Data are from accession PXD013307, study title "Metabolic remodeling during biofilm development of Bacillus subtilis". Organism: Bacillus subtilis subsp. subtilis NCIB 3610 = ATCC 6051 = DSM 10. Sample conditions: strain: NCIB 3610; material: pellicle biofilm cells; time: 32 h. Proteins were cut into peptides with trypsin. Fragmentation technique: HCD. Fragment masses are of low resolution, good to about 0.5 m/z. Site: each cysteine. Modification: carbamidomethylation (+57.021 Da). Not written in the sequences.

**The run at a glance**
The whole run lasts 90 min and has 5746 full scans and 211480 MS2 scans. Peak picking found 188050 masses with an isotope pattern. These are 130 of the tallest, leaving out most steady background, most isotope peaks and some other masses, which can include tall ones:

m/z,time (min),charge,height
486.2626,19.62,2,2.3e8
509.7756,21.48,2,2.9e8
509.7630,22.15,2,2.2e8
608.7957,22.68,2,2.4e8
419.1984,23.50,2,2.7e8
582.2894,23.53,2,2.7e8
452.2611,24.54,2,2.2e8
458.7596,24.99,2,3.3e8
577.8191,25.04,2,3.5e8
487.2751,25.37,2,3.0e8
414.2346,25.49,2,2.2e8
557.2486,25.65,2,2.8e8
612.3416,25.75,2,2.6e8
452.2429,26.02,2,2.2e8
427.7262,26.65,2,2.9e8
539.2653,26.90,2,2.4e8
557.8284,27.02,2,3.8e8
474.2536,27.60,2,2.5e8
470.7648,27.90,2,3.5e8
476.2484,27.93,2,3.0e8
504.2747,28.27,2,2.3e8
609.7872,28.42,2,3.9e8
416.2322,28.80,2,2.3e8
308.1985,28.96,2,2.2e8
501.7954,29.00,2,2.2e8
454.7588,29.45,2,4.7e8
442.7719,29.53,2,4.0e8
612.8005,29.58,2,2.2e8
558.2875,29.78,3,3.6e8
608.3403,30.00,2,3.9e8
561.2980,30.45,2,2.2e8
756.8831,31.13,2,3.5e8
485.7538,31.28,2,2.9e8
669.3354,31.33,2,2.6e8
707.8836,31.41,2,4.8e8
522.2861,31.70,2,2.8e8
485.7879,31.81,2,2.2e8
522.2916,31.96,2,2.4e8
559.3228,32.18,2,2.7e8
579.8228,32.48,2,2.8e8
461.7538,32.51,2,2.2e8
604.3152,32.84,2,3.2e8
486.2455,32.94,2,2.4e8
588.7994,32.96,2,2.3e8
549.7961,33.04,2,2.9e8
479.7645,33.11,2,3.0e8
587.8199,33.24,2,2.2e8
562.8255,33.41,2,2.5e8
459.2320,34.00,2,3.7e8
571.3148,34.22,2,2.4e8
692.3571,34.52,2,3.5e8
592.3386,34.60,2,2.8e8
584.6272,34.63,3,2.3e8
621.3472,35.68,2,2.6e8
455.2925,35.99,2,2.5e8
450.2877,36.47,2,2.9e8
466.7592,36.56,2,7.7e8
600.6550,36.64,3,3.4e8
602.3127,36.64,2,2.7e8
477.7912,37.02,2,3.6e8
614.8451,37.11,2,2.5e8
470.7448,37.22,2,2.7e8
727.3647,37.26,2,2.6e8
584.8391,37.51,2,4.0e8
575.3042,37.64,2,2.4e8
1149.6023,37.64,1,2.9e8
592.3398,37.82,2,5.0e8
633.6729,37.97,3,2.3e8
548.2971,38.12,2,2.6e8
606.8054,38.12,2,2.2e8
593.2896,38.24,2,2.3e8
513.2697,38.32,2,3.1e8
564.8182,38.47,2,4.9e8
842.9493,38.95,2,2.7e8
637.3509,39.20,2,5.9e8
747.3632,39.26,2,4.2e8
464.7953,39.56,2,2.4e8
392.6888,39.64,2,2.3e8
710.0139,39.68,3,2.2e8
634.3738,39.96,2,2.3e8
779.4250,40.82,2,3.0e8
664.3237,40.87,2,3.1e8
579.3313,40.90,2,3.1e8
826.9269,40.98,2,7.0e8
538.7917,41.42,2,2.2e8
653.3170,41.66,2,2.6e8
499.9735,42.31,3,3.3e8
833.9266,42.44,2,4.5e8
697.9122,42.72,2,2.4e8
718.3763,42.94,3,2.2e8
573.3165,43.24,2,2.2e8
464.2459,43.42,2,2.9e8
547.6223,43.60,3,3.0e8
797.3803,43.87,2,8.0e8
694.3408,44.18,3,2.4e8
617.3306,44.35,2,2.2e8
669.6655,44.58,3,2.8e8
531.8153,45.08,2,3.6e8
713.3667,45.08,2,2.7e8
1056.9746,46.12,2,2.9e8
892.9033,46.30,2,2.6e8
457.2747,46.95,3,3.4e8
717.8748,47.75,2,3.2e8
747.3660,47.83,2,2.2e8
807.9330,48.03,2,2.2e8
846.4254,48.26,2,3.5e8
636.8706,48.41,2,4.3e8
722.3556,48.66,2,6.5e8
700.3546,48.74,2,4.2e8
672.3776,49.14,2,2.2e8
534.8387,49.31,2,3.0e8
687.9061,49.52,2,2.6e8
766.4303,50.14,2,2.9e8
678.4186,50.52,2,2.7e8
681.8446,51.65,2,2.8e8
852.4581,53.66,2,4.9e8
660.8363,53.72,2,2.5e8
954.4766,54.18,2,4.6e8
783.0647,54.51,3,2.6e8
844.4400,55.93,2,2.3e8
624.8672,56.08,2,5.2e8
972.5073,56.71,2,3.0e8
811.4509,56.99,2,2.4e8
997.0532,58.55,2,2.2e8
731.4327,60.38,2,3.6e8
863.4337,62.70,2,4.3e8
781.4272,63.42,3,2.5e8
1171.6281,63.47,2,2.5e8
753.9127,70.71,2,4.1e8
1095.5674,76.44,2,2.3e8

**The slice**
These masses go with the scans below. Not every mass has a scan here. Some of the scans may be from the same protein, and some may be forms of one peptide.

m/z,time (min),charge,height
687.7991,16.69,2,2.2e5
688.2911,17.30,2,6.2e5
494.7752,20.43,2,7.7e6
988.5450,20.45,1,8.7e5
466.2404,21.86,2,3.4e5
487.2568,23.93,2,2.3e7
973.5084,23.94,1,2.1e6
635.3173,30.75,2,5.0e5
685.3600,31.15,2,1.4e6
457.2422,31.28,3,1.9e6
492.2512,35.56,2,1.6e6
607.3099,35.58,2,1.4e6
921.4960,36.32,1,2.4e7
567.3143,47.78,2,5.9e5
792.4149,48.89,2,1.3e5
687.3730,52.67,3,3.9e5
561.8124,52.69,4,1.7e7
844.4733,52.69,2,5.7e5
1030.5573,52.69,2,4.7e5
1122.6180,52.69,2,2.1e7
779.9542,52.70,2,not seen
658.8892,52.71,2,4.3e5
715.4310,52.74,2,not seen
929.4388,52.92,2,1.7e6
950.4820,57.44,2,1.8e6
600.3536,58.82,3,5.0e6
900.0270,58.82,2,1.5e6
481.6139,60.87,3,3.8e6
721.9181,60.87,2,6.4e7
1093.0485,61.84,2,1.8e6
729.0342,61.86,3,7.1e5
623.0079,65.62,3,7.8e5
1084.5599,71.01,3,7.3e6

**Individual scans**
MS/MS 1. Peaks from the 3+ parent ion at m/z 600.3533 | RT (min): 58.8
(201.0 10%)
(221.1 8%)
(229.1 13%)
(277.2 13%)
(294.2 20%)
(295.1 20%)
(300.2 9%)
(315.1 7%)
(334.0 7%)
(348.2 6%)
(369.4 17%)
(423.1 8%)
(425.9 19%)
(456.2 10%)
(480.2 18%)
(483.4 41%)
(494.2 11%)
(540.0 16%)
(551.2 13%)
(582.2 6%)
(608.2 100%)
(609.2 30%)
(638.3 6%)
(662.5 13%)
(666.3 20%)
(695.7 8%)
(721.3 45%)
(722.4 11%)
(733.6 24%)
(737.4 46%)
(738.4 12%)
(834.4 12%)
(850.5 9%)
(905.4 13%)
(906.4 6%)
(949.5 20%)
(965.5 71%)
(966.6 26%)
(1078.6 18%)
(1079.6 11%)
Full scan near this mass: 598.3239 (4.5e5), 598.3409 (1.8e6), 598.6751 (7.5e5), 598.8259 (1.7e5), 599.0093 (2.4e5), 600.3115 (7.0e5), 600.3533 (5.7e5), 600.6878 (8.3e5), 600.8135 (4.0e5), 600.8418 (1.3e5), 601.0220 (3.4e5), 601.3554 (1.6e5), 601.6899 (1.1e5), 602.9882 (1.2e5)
Explained peaks: 201.0 [b2], 229.1 [b4 2+], 277.2 [b5 2+ or y2-NH3], 294.2 [y2], 334.0 [b6 2+], 369.4 [b7 2+], 423.1 [y3], 425.9 [b8 2+], 456.2 [b4], 480.2 [y4], 483.4 [b9 2+], 540.0 [b10 2+], 551.2 [y5], 608.2 [y6], 609.2 [y6 M+1], 666.3 [b6], 721.3 [y7], 722.4 [y7 M+1], 737.4 [b7], 738.4 [b7 M+1], 834.4 [y8], 850.5 [b8], 949.5 [y9], 965.5 [b9], 966.6 [b9 M+1], 1078.6 [b10], 1079.6 [b10 M+1]
Putative IDs:
1. TVRVPLALDLLGAGEFK, confident
Source protein: Biofilm-surface layer protein A (bslA, P71014)

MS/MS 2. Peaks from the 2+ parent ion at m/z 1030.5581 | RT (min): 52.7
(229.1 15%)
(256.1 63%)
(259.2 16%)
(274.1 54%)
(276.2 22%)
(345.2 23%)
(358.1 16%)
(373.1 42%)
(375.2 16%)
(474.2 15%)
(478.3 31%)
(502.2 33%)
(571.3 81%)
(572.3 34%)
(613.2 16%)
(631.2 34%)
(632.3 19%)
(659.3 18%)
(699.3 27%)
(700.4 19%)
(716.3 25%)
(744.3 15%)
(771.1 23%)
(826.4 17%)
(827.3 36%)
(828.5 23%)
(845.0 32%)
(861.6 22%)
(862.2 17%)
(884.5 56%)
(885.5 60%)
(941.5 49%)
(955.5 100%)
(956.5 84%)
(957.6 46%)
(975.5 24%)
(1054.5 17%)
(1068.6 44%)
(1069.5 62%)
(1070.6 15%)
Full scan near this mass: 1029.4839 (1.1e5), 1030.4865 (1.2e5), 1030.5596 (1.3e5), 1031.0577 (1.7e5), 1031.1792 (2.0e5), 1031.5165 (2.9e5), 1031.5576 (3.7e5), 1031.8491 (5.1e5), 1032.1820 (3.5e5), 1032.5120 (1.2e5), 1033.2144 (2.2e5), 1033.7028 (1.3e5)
Explained peaks: 256.1 [b3-H2O], 274.1 [b3], 276.2 [y2], 345.2 [a4], 358.1 [y3-NH3], 373.1 [b4], 375.2 [y3], 474.2 [y4 or a5], 478.3 [y9 2+], 502.2 [b5], 571.3 [y5], 572.3 [y5 M+1], 613.2 [b6-H2O], 631.2 [b6], 659.3 [y12 2+], 699.3 [y6], 716.3 [a7], 744.3 [b7], 771.1 [y14-H2O 2+], 827.3 [b8-H2O or y7], 884.5 [y8], 955.5 [y9], 1068.6 [y10]
Putative IDs:
1. DSAVEELTFIAGQKPVVTR, confident
Source protein: Large ribosomal subunit protein uL5 (rplE, P12877)

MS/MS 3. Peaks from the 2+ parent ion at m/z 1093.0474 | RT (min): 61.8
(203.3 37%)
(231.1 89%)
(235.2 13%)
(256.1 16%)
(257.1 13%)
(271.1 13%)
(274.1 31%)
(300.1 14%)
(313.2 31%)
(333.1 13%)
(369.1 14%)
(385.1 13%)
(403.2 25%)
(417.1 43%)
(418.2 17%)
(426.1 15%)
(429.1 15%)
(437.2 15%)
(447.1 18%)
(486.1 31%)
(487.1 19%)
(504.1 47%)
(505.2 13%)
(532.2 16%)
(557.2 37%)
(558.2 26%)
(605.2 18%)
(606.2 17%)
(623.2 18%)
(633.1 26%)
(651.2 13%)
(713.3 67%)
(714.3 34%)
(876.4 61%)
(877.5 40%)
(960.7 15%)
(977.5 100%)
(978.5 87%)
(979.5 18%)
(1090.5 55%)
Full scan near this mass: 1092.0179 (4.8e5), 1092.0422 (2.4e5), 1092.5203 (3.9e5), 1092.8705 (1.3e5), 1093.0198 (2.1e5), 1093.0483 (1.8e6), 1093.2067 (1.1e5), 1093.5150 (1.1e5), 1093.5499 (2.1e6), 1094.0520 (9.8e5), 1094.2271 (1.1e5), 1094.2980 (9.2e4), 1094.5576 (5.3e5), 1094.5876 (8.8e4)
Explained peaks: 231.1 [b2], 417.1 [b3], 486.1 [b4-H2O], 504.1 [b4], 505.2 [b4 M+1], 557.2 [y5], 623.2 [a5], 633.1 [b5-H2O], 651.2 [b5], 713.3 [y6], 714.3 [y6 M+1], 876.4 [y7], 877.5 [y7 M+1], 977.5 [y8], 1090.5 [y9]
Putative IDs:
1. TEWSFSDIELTYRPNTLL, confident
Source protein: Biofilm-surface layer protein A (bslA, P71014)

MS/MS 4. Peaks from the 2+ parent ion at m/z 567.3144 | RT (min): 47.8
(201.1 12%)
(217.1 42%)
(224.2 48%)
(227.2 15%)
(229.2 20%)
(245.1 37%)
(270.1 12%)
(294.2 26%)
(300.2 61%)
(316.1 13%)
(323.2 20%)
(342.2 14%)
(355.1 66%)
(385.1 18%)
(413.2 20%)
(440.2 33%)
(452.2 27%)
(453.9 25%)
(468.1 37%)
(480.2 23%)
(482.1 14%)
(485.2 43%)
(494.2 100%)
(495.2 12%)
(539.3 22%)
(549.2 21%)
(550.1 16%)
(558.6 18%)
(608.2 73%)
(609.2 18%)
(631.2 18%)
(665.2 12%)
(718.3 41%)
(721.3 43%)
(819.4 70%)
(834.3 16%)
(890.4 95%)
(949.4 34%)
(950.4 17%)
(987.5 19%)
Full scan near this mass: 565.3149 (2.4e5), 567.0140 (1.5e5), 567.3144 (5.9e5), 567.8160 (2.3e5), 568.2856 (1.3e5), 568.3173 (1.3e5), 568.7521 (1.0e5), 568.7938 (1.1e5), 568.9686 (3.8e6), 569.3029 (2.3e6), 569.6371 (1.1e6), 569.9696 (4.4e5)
Compared with scan 1, the neutral mass is about 665.42 Da lighter. Shared peaks include that scan's y2, y4, y6, y7, y8 and y9. Moved by the same mass: scan 1's b9 to 300.2 (b3 here), b10 to 413.2 (b4 here).
Explained peaks: 294.2 [y2], 300.2 [b3], 385.1 [a4], 413.2 [b4], 480.2 [y4], 558.6 [p-H2O 2+], 608.2 [y6], 609.2 [y6 M+1], 721.3 [y7], 834.3 [y8], 949.4 [y9], 950.4 [y9 M+1], 987.5 [b10]
Putative IDs:
1. ALDLLGAGEFK, confident
Source protein: Biofilm-surface layer protein A (bslA, P71014)

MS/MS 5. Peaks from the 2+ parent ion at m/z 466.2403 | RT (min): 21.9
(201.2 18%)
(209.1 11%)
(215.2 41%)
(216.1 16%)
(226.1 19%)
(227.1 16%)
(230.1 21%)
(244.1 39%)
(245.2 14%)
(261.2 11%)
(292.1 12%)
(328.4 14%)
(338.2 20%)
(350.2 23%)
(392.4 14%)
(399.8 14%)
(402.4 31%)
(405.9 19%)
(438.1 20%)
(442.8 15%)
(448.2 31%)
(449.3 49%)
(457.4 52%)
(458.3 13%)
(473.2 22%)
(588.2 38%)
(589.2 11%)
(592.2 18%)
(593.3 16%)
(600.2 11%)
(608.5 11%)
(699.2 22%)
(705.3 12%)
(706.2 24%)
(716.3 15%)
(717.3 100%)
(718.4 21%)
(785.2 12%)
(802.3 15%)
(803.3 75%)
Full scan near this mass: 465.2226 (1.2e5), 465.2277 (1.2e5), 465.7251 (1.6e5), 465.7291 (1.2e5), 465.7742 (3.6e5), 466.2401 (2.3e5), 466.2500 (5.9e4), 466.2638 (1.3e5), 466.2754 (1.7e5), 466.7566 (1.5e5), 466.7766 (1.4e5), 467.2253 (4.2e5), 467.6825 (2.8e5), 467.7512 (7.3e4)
Explained peaks: nothing assigned
Putative IDs: no confident match

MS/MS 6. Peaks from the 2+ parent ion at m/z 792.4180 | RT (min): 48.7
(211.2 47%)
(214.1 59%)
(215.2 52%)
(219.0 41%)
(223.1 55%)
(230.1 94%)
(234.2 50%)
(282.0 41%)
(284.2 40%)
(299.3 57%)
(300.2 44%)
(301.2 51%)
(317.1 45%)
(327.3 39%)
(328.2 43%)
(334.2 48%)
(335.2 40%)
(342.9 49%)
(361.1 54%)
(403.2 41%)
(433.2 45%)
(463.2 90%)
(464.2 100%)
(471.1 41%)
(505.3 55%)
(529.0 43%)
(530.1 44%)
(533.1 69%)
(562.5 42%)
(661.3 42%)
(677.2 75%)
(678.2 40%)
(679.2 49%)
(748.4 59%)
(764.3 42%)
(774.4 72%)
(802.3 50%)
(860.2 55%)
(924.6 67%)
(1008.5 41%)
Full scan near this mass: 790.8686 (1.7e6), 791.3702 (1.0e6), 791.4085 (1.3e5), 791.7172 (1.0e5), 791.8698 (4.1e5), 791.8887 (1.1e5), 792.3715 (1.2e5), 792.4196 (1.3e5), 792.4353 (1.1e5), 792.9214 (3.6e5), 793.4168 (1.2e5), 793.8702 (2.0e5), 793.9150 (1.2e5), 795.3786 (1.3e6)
Explained peaks: 230.1 [b2], 234.2 [y2], 317.1 [b3], 463.2 [y5], 677.2 [y7], 678.2 [y7 M+1], 748.4 [y8], 1008.5 [y10]
Putative IDs:
1. TQSTASLFATITGASK, confident
Source protein: Biofilm-surface layer protein A (bslA, P71014)

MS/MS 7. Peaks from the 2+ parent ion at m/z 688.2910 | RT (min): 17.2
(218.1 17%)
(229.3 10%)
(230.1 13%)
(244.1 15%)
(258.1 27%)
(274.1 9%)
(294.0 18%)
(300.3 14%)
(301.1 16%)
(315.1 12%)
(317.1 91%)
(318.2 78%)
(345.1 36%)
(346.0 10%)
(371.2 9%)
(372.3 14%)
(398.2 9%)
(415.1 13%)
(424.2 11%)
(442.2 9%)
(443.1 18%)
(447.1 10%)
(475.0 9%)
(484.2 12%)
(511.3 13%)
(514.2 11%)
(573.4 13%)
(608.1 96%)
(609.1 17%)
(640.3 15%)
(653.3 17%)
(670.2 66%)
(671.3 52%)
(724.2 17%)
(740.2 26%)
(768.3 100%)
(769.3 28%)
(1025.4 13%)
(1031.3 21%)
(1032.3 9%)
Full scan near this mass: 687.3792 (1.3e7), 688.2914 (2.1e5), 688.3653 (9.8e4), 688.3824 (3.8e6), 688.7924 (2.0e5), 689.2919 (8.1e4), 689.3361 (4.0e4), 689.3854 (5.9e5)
Explained peaks: 244.1 [b2], 294.0 [y2], 317.1 [a3], 345.1 [b3], 424.2 [b4-H2O], 442.2 [b4], 511.3 [a5], 608.1 [y5], 609.1 [y5 M+1], 640.3 [b6], 768.3 [b7], 769.3 [b7 M+1], 1025.4 [b9], 1031.3 [y9], 1032.3 [y9 M+1]
Putative IDs:
1. RSTPPTQPCGCN(+0.98), confident
Source protein: Biofilm-surface layer protein A (bslA, P71014)

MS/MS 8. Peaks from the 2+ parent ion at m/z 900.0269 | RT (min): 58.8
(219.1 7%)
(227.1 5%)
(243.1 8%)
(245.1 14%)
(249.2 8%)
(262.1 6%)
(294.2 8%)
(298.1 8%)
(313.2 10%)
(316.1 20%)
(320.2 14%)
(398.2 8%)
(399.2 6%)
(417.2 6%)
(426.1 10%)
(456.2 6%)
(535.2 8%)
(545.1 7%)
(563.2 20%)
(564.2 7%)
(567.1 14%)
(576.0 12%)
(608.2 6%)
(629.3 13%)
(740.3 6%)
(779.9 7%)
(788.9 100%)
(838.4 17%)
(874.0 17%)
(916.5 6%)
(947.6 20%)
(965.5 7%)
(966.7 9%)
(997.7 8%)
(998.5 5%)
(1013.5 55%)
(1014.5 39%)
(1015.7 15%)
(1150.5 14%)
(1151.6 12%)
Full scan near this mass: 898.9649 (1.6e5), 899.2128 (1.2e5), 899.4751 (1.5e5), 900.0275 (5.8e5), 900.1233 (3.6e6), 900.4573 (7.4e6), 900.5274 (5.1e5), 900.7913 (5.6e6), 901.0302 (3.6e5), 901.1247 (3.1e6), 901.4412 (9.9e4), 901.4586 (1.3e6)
Same neutral mass as scan 1, in a different charge state and at about the same time. The peaks in common include that scan's b4, b8 2+, b9, y2 and y6.
Explained peaks: 294.2 [y2], 426.1 [b8 2+], 456.2 [b4], 535.2 [b5-H2O], 567.1 [y11 2+], 608.2 [y6], 947.6 [b9-H2O], 965.5 [b9]
Putative IDs:
1. TVRVPLALDLLGAGEFK, fairly confident
Source protein: Biofilm-surface layer protein A (bslA, P71014)

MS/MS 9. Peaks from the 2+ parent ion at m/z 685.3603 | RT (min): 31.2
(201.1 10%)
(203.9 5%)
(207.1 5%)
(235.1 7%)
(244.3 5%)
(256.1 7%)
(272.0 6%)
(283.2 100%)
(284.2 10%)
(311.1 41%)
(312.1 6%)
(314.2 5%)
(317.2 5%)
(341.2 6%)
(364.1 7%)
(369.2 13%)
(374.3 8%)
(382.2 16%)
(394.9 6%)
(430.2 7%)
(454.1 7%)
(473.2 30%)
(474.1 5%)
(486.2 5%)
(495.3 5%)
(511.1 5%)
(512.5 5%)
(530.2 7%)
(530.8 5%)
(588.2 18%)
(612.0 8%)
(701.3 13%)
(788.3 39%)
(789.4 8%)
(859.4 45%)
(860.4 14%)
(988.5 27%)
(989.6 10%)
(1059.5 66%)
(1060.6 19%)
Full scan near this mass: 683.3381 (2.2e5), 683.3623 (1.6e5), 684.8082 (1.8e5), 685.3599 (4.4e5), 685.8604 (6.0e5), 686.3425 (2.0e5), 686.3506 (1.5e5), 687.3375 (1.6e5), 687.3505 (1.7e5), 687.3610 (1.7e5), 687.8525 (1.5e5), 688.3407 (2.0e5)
Explained peaks: 283.2 [a2], 311.1 [b2], 364.1 [b3-H2O], 374.3 [y3], 382.2 [b3], 430.2 [y8 2+], 473.2 [y4], 474.1 [y4 M+1], 511.1 [b4], 530.2 [y10 2+], 588.2 [y5], 612.0 [y11 2+], 701.3 [y6], 788.3 [y7], 789.4 [y7 M+1], 859.4 [y8], 860.4 [y8 M+1], 988.5 [y9], 989.6 [y9 M+1], 1059.5 [y10], 1060.6 [y10 M+1]
Putative IDs:
1. FYAEASIDVAKR, confident
Source protein: Biofilm-surface layer protein A (bslA, P71014)

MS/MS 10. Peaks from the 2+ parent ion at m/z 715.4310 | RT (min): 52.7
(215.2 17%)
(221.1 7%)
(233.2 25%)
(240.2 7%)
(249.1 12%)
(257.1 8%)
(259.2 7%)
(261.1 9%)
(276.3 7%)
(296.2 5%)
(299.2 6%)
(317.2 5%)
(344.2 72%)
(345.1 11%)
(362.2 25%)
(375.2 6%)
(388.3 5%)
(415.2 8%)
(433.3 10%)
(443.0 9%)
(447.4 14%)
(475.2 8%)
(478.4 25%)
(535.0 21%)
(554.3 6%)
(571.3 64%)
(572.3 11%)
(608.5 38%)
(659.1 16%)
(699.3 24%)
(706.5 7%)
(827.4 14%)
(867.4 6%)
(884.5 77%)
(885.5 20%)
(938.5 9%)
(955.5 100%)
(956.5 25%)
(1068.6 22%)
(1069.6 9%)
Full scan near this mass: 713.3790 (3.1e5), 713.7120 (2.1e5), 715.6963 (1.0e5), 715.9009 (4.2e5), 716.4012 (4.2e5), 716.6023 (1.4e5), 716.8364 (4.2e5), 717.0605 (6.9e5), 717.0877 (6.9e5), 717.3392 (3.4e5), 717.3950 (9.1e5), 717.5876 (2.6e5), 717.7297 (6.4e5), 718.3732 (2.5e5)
Relative to scan 2, this peptide measures about 630.25 Da lighter. Recurring here: that scan's y3, y5, y6, y8, y9, y9 2+, y10 and y12 2+.
Explained peaks: 215.2 [b2], 259.2 [y2-NH3], 276.3 [y2], 344.2 [b3-H2O], 362.2 [b3], 375.2 [y3], 443.0 [y8 2+], 475.2 [b4], 478.4 [y9 2+], 535.0 [y10 2+], 554.3 [y5-NH3], 571.3 [y5], 572.3 [y5 M+1], 608.5 [y11 2+], 659.1 [y12 2+], 699.3 [y6], 706.5 [p-H2O 2+], 827.4 [y7], 867.4 [y8-NH3], 884.5 [y8], 885.5 [y8 M+1], 938.5 [b9-H2O or y9-NH3], 955.5 [y9], 956.5 [b9], 1068.6 [y10], 1069.6 [y10 M+1]
Putative IDs:
1. LTFIAGQKPVVTR, confident
Source protein: Large ribosomal subunit protein uL5 (rplE, P12877)

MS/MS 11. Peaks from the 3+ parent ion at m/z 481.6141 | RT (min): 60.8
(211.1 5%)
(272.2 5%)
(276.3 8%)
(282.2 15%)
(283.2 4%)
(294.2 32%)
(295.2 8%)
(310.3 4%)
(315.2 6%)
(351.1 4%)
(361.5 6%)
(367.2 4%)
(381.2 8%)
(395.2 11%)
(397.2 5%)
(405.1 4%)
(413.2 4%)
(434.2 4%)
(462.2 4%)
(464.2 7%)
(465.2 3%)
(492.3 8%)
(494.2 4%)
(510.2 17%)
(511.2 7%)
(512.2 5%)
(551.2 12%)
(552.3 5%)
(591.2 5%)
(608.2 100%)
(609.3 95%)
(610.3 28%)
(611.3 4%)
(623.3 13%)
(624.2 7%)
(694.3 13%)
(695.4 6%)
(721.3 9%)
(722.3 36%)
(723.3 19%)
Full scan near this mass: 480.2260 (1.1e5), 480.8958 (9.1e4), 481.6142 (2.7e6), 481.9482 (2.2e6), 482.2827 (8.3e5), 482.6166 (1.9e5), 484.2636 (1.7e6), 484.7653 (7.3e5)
Relative to scan 4, the neutral mass is about 309.21 Da heavier. The peaks in common include that scan's y2, y6 and y7. Moved by the same mass: scan 4's b4 to 722.3 (b7 here).
Explained peaks: 276.3 [y5 2+], 282.2 [a3], 294.2 [y2], 310.3 [b3], 381.2 [b4], 405.1 [y3-H2O], 462.2 [y4-H2O], 494.2 [b5], 551.2 [y5], 552.3 [y5 M+1], 608.2 [y6], 721.3 [y7], 722.3 [b7], 723.3 [b7 M+1]
Putative IDs:
1. VPLALDLLGAGEFK, confident
Source protein: Biofilm-surface layer protein A (bslA, P71014)

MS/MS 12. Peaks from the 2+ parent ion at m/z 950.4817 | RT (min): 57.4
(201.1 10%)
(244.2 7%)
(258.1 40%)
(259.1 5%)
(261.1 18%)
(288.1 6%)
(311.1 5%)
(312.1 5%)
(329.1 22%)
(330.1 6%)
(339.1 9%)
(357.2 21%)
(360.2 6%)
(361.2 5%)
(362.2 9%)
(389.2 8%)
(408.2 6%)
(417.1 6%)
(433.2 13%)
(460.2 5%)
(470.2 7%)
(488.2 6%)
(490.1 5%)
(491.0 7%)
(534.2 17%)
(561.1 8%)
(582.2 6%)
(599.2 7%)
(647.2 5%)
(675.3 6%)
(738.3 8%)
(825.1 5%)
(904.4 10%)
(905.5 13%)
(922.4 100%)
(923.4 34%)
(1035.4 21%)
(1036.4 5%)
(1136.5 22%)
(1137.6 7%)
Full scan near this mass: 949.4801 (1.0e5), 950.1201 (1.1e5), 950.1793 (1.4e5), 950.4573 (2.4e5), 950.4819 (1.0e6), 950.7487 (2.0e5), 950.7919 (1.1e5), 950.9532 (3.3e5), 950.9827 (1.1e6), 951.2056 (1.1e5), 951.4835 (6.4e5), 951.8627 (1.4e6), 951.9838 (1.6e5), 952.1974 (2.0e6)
Explained peaks: 201.1 [b2], 258.1 [b3], 329.1 [a4], 339.1 [b4-H2O], 357.2 [b4], 362.2 [y3], 433.2 [y4], 460.2 [a5], 470.2 [b5-H2O], 488.2 [b5], 534.2 [y5], 599.2 [b6-H2O], 738.3 [y7], 904.4 [y9-H2O], 905.5 [y9-NH3], 922.4 [y9], 923.4 [y9 M+1], 1035.4 [y10], 1036.4 [y10 M+1], 1136.5 [y11], 1137.6 [y11 M+1]
Putative IDs:
1. SLGVMEFTLPSGFTANTK, confident
Source protein: Biofilm-surface layer protein A (bslA, P71014)

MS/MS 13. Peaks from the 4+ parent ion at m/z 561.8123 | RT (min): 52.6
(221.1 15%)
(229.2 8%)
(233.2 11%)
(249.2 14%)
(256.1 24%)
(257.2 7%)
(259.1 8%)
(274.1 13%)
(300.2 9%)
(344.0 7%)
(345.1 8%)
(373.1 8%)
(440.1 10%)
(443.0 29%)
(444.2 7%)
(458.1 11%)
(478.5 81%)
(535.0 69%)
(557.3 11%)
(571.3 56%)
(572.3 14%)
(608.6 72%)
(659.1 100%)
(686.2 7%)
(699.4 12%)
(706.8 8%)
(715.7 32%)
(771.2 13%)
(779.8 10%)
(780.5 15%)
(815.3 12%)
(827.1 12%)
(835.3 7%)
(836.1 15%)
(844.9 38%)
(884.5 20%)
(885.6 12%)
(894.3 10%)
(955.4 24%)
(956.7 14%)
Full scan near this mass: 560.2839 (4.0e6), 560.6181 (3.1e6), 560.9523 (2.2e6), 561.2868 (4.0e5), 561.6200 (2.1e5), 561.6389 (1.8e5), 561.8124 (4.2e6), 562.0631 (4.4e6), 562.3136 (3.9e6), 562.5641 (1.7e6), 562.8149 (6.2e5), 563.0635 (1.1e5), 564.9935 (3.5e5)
Relative to scan 2, this peptide measures about 184.12 Da heavier. The two peak together, so the shorter may have broken off the longer in the ion source. Recurring here: that scan's y5, y6, y8, y9, y9 2+ and y12 2+. Shifted by that mass: that scan's b3 to 458.1 (b5 here), b4 to 557.3 (b6 here), b5 to 686.2 (b7 here), b6 to 815.3 (b8 here).
Explained peaks: 259.1 [y2-NH3], 300.2 [b3], 443.0 [y8 2+], 458.1 [b5], 478.5 [y9 2+], 535.0 [y10 2+], 557.3 [b6], 571.3 [y5], 572.3 [y5 M+1], 608.6 [y11 2+], 659.1 [y12 2+], 686.2 [b7], 699.4 [y6], 715.7 [y13 2+], 779.8 [y14 2+], 815.3 [b8], 835.3 [y15-H2O 2+], 844.9 [y15 2+], 884.5 [y8], 885.6 [y8 M+1], 894.3 [y16 2+], 955.4 [y9]
Putative IDs:
1. AIDSAVEELTFIAGQKPVVTR, confident
Source protein: Large ribosomal subunit protein uL5 (rplE, P12877)

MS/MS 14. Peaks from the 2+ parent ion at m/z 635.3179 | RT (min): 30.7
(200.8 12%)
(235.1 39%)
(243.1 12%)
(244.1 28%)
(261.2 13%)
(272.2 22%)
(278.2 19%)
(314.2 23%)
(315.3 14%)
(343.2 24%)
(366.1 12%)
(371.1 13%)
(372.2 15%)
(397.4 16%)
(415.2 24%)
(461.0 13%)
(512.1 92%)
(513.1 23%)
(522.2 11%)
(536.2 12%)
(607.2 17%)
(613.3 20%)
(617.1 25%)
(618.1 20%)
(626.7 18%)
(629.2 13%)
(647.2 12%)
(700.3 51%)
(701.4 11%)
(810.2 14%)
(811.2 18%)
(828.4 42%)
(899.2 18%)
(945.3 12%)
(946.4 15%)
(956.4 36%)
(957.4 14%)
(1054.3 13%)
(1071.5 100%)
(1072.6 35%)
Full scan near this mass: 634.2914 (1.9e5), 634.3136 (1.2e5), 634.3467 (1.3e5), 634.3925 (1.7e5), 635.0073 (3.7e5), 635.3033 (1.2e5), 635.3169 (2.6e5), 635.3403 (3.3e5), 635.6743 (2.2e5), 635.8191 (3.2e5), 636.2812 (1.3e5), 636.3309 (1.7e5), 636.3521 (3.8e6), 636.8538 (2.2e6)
Explained peaks: nothing assigned
Putative IDs: no confident match

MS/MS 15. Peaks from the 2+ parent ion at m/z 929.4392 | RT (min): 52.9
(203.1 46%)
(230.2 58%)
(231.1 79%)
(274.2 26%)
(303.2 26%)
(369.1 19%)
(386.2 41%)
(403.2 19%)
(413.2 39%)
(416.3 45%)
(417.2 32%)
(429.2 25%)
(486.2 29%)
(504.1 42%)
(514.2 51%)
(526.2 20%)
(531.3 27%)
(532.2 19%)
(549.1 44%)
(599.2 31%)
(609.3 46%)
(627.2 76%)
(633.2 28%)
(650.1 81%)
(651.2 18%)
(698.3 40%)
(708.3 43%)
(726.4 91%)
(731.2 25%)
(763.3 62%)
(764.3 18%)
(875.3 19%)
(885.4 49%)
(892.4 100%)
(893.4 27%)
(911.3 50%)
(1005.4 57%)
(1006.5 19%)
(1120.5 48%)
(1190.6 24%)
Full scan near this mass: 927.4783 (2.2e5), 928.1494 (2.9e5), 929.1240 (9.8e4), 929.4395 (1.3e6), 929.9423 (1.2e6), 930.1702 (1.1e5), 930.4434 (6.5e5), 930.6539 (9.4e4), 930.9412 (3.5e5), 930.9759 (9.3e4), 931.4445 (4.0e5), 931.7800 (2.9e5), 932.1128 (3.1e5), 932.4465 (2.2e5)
Relative to scan 3, this peptide measures about 327.22 Da lighter. The peaks in common include scan 3's b2 and b4. Shifted by that mass: scan 3's y5 to 230.2 (y2 here), y6 to 386.2 (y3 here), y7 to 549.1 (y4 here), y8 to 650.1 (y5 here), y9 to 763.3 (y6 here).
Explained peaks: 203.1 [a2], 230.2 [y2], 231.1 [b2], 369.1 [y3-NH3], 386.2 [y3], 486.2 [b4-H2O], 504.1 [b4], 531.3 [y4-H2O], 549.1 [y4], 633.2 [b5-H2O or y5-NH3], 650.1 [y5], 763.3 [y6], 764.3 [y6 M+1], 875.3 [y7-NH3], 892.4 [y7], 893.4 [y7 M+1], 1005.4 [y8], 1006.5 [y8 M+1], 1120.5 [y9], 1190.6 [b10-H2O or y10-NH3]
Putative IDs:
1. TEWSFSDIELTYRPN, confident
Source protein: Biofilm-surface layer protein A (bslA, P71014)

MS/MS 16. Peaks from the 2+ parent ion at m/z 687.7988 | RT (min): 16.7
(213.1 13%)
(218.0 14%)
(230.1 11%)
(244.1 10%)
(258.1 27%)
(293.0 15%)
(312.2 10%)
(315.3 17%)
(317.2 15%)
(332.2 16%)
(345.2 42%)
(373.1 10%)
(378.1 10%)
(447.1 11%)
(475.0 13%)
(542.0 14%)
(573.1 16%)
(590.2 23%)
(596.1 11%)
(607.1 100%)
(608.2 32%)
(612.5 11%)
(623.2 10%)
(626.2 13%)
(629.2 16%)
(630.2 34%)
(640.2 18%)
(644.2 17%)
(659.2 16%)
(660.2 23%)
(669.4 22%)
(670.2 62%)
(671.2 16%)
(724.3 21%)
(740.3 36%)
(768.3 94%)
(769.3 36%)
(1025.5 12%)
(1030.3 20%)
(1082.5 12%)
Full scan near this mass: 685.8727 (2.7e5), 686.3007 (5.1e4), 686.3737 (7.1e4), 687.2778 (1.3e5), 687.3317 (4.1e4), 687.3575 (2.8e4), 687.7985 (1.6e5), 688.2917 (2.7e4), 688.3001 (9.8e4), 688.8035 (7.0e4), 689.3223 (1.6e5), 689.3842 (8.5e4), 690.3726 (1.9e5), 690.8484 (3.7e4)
Compared with scan 7, this peptide measures about 0.98 Da lighter. Recurring here: scan 7's b2, b3, b6, b7 and b9.
Explained peaks: 244.1 [b2], 293.0 [y2], 317.2 [a3], 345.2 [b3], 590.2 [y5-NH3], 607.1 [y5], 608.2 [y5 M+1], 623.2 [b6-NH3], 640.2 [b6], 768.3 [b7], 769.3 [b7 M+1], 1025.5 [b9], 1030.3 [y9], 1082.5 [b10]
Putative IDs:
1. RSTPPTQPCGCN, confident
Source protein: Biofilm-surface layer protein A (bslA, P71014)

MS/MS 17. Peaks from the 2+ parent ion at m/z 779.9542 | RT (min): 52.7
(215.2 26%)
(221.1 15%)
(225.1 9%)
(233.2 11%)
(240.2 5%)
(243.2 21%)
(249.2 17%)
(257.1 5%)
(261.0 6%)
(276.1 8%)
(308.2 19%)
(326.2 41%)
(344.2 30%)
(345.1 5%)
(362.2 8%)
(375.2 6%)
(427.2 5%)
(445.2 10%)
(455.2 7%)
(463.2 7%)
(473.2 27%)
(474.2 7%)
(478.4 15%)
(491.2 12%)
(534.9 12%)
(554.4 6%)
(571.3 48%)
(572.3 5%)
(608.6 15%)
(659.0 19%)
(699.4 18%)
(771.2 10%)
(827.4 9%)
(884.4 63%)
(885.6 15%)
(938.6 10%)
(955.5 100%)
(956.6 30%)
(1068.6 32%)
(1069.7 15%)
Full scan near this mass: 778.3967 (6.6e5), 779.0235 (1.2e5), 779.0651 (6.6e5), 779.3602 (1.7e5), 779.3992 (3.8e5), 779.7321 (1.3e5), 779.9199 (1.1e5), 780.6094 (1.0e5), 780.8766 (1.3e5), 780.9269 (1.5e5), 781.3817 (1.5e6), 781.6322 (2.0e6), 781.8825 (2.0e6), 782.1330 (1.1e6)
Compared with scan 10, this peptide measures about 129.05 Da heavier. Shared peaks include scan 10's y7, y8, y9, y9 2+, y10, y10 2+, y11 2+ and y12 2+. Shifted by that mass: that scan's b2 to 344.2 (b3 here), b3 to 491.2 (b4 here).
Explained peaks: 215.2 [a2], 225.1 [b2-H2O], 243.2 [b2], 276.1 [y2], 326.2 [b3-H2O], 344.2 [b3], 375.2 [y3], 463.2 [a4], 473.2 [b4-H2O], 478.4 [y9 2+], 491.2 [b4], 534.9 [y10 2+], 554.4 [y5-NH3], 571.3 [y5], 572.3 [y5 M+1], 608.6 [y11 2+], 659.0 [y12 2+], 699.4 [y6], 771.2 [p-H2O 2+], 827.4 [y7], 884.4 [y8], 885.6 [y8 M+1], 955.5 [y9], 956.6 [y9 M+1], 1068.6 [y10], 1069.7 [y10 M+1]
Putative IDs:
1. ELTFIAGQKPVVTR, confident
Source protein: Large ribosomal subunit protein uL5 (rplE, P12877)

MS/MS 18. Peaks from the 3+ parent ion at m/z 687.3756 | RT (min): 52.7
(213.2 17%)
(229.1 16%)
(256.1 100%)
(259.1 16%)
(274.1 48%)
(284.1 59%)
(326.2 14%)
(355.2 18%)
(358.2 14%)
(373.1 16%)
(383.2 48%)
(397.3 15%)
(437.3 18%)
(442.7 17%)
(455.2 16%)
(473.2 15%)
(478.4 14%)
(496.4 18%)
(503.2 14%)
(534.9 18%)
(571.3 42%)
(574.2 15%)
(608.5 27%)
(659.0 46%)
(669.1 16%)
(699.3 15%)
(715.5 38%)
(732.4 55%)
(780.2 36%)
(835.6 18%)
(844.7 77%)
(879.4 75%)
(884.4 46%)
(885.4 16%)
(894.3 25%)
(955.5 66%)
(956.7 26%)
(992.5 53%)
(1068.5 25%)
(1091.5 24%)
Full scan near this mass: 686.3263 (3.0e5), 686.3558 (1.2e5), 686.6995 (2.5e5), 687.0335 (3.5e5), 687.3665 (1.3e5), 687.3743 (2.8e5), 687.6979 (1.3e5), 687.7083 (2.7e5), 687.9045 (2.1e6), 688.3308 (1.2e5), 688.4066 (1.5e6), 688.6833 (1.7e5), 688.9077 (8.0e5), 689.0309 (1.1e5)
The same neutral mass as scan 2, in a different charge state and at about the same time. Recurring here: scan 2's b4, y5, y6, y8, y9, y9 2+, y10 and y12 2+.
Explained peaks: 256.1 [b3-H2O], 259.1 [y2-NH3], 274.1 [b3], 355.2 [b4-H2O], 358.2 [y3-NH3], 373.1 [b4], 442.7 [y8 2+], 478.4 [y9 2+], 534.9 [y10 2+], 571.3 [y5], 608.5 [y11 2+ or b12-H2O 2+], 659.0 [y12 2+], 699.3 [y6], 715.5 [y13 2+], 780.2 [y14 2+], 835.6 [y15-H2O 2+], 844.7 [y15 2+], 884.4 [y8], 885.4 [y8 M+1], 894.3 [y16 2+], 955.5 [y9], 956.7 [y9 M+1], 992.5 [b9], 1068.5 [y10]
Putative IDs:
1. DSAVEELTFIAGQKPVVTR, confident
Source protein: Large ribosomal subunit protein uL5 (rplE, P12877)

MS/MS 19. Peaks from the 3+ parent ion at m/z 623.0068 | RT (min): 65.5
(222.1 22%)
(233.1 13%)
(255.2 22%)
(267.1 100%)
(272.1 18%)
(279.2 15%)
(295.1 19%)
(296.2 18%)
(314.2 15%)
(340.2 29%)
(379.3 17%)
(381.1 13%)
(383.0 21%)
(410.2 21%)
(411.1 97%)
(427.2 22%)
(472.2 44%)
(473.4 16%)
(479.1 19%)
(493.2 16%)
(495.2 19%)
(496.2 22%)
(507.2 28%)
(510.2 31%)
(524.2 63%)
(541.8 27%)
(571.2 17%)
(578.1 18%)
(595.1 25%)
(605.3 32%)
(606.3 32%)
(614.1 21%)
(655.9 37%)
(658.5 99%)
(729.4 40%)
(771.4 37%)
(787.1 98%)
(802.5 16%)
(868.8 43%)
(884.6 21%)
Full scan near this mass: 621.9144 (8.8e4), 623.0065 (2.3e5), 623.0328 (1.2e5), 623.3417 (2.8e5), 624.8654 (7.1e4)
Explained peaks: 267.1 [a2], 272.1 [y2], 279.2 [b4 2+], 295.1 [b2], 410.2 [b3], 472.2 [y4], 473.4 [y4 M+1], 541.8 [y9 2+], 605.3 [b9 2+], 655.9 [y11 2+], 658.5 [y6], 729.4 [y12 2+], 771.4 [y7], 787.1 [y13 2+], 868.8 [y14 2+], 884.6 [y8]
Putative IDs:
1. MYDFLDK(+70.04)LISVSLPR, tentative
Source protein: Large ribosomal subunit protein uL5 (rplE, P12877), if the peptide is right

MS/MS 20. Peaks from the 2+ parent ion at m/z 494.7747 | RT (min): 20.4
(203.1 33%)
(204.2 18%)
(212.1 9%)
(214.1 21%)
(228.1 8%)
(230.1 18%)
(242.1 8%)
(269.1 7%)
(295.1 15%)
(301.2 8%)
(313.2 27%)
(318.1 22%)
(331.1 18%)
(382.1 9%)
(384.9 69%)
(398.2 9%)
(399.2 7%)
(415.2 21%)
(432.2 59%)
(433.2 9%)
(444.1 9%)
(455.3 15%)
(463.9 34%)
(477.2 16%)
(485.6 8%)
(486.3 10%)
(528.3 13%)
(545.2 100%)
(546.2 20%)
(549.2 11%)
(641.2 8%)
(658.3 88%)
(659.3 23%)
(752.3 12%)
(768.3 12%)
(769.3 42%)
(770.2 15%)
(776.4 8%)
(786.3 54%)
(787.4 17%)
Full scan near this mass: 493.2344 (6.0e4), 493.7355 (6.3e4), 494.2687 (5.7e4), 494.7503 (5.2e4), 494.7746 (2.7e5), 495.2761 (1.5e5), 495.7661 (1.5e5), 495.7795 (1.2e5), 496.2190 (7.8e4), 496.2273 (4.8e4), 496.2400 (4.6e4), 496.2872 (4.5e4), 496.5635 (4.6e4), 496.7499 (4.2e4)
Explained peaks: 203.1 [b2], 318.1 [y3], 331.1 [b3], 415.2 [y4-NH3], 432.2 [y4], 433.2 [y4 M+1], 444.1 [b4], 485.6 [p-H2O 2+], 545.2 [y5], 546.2 [y5 M+1], 641.2 [y6-NH3], 658.3 [y6], 659.3 [y6 M+1], 768.3 [b7-NH3], 786.3 [y7], 787.4 [y7 M+1]
Putative IDs:
1. TTQILNNGK, confident
Source protein: Biofilm-surface layer protein A (bslA, P71014)

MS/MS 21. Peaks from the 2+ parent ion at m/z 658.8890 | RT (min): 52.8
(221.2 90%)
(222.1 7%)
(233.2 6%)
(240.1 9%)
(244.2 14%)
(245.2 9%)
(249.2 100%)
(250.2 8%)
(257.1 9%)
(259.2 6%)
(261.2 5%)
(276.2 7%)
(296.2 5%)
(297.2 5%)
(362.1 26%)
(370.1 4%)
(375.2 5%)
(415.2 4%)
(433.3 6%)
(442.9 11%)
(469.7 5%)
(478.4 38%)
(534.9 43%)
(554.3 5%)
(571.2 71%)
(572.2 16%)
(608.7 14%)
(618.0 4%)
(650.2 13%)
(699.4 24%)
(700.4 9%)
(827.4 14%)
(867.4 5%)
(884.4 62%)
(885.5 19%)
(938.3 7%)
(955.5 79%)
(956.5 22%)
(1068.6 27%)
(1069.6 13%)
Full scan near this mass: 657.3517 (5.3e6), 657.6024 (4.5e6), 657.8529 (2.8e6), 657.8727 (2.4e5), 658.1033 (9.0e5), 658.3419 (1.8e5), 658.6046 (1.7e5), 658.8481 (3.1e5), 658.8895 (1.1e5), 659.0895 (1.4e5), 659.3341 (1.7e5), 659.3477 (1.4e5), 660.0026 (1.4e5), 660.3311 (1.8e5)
Against scan 10, this peptide measures about 113.08 Da lighter. The peaks in common include that scan's y7, y8, y8 2+, y9, y9 2+, y10, y10 2+ and y11 2+. Moved by the same mass: that scan's b3 to 249.2 (b2 here), b4 to 362.1 (b3 here).
Explained peaks: 221.2 [a2], 249.2 [b2], 259.2 [y2-NH3], 276.2 [y2], 362.1 [b3], 375.2 [y3], 415.2 [b4-H2O], 433.3 [b4], 442.9 [y8 2+], 478.4 [y9 2+], 534.9 [y10 2+], 554.3 [y5-NH3], 571.2 [y5], 572.2 [y5 M+1], 608.7 [y11 2+], 699.4 [y6], 700.4 [y6 M+1], 827.4 [y7], 867.4 [y8-NH3], 884.4 [y8], 885.5 [y8 M+1], 955.5 [y9], 956.5 [y9 M+1], 1068.6 [y10], 1069.6 [y10 M+1]
Putative IDs:
1. TFIAGQKPVVTR, confident
Source protein: Large ribosomal subunit protein uL5 (rplE, P12877)

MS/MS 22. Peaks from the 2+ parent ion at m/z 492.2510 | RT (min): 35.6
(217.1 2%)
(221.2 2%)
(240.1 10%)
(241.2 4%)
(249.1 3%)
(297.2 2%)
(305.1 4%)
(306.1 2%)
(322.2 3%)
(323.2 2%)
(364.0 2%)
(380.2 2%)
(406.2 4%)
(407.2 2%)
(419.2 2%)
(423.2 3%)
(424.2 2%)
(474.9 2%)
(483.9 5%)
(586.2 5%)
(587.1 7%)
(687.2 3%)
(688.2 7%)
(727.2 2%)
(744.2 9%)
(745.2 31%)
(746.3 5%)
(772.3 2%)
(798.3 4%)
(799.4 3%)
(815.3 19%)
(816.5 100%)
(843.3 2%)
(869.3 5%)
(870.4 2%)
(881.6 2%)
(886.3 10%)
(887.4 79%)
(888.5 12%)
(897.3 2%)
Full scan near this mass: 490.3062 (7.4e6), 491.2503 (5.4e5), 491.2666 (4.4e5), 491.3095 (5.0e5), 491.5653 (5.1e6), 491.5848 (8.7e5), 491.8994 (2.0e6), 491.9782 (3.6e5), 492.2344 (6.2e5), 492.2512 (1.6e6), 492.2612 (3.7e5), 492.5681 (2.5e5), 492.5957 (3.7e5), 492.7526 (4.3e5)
Explained peaks: 240.1 [b3], 297.2 [b4], 305.1 [y2-NH3], 322.2 [y2], 406.2 [y3-NH3], 423.2 [y3], 586.2 [y4], 687.2 [y5], 727.2 [y6-NH3], 744.2 [y6], 798.3 [y7-NH3], 799.4 [y7-NH3 M+1], 815.3 [y7], 869.3 [y8-NH3], 870.4 [y8-NH3 M+1], 886.3 [y8]
Putative IDs:
1. PAAGTYTFR, confident
Source protein: Biofilm-surface layer protein A (bslA, P71014)

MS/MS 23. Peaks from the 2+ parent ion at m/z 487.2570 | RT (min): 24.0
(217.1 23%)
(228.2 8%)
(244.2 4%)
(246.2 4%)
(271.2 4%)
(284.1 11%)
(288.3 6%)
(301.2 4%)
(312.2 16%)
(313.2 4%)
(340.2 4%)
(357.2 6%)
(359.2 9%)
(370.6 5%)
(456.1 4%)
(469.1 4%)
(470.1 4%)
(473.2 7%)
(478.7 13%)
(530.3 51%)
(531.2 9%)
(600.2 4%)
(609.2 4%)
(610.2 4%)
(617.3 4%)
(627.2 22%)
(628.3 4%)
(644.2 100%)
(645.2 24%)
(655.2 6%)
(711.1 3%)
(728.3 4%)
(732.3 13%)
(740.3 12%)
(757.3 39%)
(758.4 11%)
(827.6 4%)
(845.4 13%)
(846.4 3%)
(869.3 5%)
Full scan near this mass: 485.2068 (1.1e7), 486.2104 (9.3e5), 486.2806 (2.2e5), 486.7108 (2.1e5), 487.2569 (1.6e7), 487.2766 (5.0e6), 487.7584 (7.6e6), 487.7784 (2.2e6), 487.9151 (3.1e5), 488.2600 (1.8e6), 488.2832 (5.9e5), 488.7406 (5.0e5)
Explained peaks: 217.1 [b2], 271.2 [y2-NH3], 288.3 [y2], 312.2 [b3-H2O], 359.2 [y3], 456.1 [y4-NH3], 530.3 [y5], 531.2 [y5 M+1], 627.2 [y6-NH3], 628.3 [y6-NH3 M+1], 644.2 [y6], 645.2 [y6 M+1], 740.3 [y7-NH3], 757.3 [y7], 758.4 [y7 M+1]
Putative IDs:
1. DTLNGNALR, confident
Source protein: Biofilm-surface layer protein A (bslA, P71014)

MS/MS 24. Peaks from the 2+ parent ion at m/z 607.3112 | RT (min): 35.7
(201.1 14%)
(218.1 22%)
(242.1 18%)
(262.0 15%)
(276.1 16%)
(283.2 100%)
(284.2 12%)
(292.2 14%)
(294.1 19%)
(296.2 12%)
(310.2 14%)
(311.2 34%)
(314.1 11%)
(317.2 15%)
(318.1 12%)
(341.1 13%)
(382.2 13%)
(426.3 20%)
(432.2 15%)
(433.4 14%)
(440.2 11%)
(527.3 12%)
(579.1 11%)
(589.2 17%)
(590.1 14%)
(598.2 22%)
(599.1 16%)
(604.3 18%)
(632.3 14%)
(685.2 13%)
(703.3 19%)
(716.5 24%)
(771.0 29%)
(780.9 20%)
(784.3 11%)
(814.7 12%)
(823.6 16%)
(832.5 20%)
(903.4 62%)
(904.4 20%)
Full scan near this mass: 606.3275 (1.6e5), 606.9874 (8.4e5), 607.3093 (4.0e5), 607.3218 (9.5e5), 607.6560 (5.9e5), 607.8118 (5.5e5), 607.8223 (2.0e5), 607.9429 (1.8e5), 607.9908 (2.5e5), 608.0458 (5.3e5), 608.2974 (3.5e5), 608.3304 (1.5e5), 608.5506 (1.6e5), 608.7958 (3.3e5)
Relative to scan 9, the neutral mass is about 156.10 Da lighter. Recurring here: scan 9's b2 and b3. Shifted by that mass: that scan's y3 to 218.1 (y2 here), y4 to 317.2 (y3 here), y5 to 432.2 (y4 here), y7 to 632.3 (y6 here), y8 to 703.3 (y7 here).
Explained peaks: 201.1 [y2-NH3], 218.1 [y2], 283.2 [a2], 311.2 [b2], 317.2 [y3], 382.2 [b3], 432.2 [y4], 527.3 [y5-H2O], 598.2 [p-H2O 2+], 632.3 [y6], 703.3 [y7], 832.5 [y8], 903.4 [y9], 904.4 [y9 M+1]
Putative IDs:
1. FYAEASIDVAK, confident
Source protein: Biofilm-surface layer protein A (bslA, P71014)

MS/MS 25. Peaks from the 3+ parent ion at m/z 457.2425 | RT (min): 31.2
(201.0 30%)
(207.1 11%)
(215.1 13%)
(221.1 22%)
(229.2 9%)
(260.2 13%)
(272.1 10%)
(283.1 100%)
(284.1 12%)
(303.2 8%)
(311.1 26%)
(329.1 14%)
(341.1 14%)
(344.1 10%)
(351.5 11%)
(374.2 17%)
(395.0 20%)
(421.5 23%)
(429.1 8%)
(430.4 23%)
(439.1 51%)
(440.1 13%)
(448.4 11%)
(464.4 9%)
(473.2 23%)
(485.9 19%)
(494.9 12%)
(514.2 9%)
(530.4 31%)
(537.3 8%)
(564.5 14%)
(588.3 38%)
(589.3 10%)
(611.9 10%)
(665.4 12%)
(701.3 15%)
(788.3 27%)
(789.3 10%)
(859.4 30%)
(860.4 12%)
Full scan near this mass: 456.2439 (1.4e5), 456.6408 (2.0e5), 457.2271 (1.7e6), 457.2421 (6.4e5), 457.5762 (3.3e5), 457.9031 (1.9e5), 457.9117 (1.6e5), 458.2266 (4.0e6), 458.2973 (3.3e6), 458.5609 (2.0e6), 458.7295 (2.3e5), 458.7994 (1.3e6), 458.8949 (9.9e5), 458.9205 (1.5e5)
Same neutral mass as scan 9, in a different charge state and at about the same time. The peaks in common include that scan's y4, y5, y6, y7, y8, y8 2+, y10 2+ and y11 2+.
Explained peaks: 283.1 [a2], 303.2 [y2], 311.1 [b2], 351.5 [y6 2+], 374.2 [y3], 395.0 [y7 2+], 430.4 [y8 2+], 473.2 [y4], 494.9 [y9 2+], 530.4 [y10 2+], 588.3 [y5], 589.3 [y5 M+1], 611.9 [y11 2+], 701.3 [y6], 788.3 [y7], 789.3 [y7 M+1], 859.4 [y8], 860.4 [y8 M+1]
Putative IDs:
1. FYAEASIDVAKR, confident
Source protein: Biofilm-surface layer protein A (bslA, P71014)

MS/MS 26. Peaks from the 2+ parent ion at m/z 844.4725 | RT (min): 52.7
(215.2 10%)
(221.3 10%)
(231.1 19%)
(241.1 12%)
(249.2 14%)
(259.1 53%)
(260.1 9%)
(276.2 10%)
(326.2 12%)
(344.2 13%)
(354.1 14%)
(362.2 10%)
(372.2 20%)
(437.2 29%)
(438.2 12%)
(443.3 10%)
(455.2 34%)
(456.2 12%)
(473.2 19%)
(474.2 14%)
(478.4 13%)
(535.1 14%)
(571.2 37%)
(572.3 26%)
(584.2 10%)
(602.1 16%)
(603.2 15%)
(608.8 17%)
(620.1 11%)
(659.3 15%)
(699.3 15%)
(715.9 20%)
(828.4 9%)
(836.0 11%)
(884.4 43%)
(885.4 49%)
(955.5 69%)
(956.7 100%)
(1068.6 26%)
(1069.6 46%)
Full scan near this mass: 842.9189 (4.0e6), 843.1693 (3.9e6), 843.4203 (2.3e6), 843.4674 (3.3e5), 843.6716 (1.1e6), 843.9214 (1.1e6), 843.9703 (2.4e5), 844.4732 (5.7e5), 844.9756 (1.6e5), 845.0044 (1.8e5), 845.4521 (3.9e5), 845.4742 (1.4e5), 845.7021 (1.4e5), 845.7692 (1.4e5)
Against scan 17, this peptide measures about 129.04 Da heavier. Recurring here: scan 17's y5, y6, y8, y9, y9 2+, y10, y11 2+ and y12 2+. Moved by the same mass: scan 17's b2 to 372.2 (b3 here), b3 to 473.2 (b4 here), b4 to 620.1 (b5 here).
Explained peaks: 231.1 [a2], 241.1 [b2-H2O], 259.1 [b2], 276.2 [y2], 344.2 [a3], 354.1 [b3-H2O], 372.2 [b3], 455.2 [b4-H2O], 473.2 [b4], 474.2 [y4], 478.4 [y9 2+], 571.2 [y5], 602.1 [b5-H2O], 608.8 [y11 2+], 620.1 [b5], 659.3 [y12 2+], 699.3 [y6], 884.4 [y8], 955.5 [y9], 1068.6 [y10]
Putative IDs:
1. EELTFIAGQKPVVTR, confident
Source protein: Large ribosomal subunit protein uL5 (rplE, P12877)

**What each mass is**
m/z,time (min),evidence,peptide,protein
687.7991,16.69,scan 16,RSTPPTQPCGCN,bslA
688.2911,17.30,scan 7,RSTPPTQPCGCN(+0.98),bslA
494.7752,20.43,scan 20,TTQILNNGK,bslA
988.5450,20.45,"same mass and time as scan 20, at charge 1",TTQILNNGK,bslA
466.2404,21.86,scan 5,unlabelled,-
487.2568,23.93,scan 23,DTLNGNALR,bslA
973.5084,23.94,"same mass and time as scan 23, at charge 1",DTLNGNALR,bslA
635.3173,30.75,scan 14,unlabelled,-
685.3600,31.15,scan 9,FYAEASIDVAKR,bslA
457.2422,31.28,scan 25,FYAEASIDVAKR,bslA
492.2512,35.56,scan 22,PAAGTYTFR,bslA
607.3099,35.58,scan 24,FYAEASIDVAK,bslA
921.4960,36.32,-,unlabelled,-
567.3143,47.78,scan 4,ALDLLGAGEFK,bslA
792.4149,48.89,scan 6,TQSTASLFATITGASK,bslA
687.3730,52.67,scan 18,DSAVEELTFIAGQKPVVTR,rplE
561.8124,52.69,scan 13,AIDSAVEELTFIAGQKPVVTR,rplE
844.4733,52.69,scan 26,EELTFIAGQKPVVTR,rplE
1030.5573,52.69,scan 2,DSAVEELTFIAGQKPVVTR,rplE
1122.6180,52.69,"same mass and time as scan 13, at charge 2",AIDSAVEELTFIAGQKPVVTR,rplE
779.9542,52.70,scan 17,ELTFIAGQKPVVTR,rplE
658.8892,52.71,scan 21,TFIAGQKPVVTR,rplE
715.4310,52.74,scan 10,LTFIAGQKPVVTR,rplE
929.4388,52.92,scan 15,TEWSFSDIELTYRPN,bslA
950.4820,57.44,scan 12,SLGVMEFTLPSGFTANTK,bslA
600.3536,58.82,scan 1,TVRVPLALDLLGAGEFK,bslA
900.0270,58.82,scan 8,TVRVPLALDLLGAGEFK,bslA
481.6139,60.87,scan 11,VPLALDLLGAGEFK,bslA
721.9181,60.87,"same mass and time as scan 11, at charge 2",VPLALDLLGAGEFK,bslA
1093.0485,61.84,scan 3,TEWSFSDIELTYRPNTLL,bslA
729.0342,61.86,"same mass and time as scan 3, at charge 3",TEWSFSDIELTYRPNTLL,bslA
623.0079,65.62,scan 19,MYDFLDK(+70.04)LISVSLPR (only a guess),"rplE, if the peptide is right"
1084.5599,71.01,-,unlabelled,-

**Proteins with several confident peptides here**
- Scans 1, 3, 4, 6, 7, 8, 9, 11, 12, 15, 16, 20, 22, 23, 24 and 25: 13 peptides of Biofilm-surface layer protein A (bslA, P71014). These scans cover residues 44-130, 139-147 and 159-181 of its 181 residues.
- Scans 2, 10, 13, 17, 18, 21 and 26: 6 peptides of Large ribosomal subunit protein uL5 (rplE, P12877). These scans cover residues 49-69 of its 179 residues. Scan 19 may belong here too.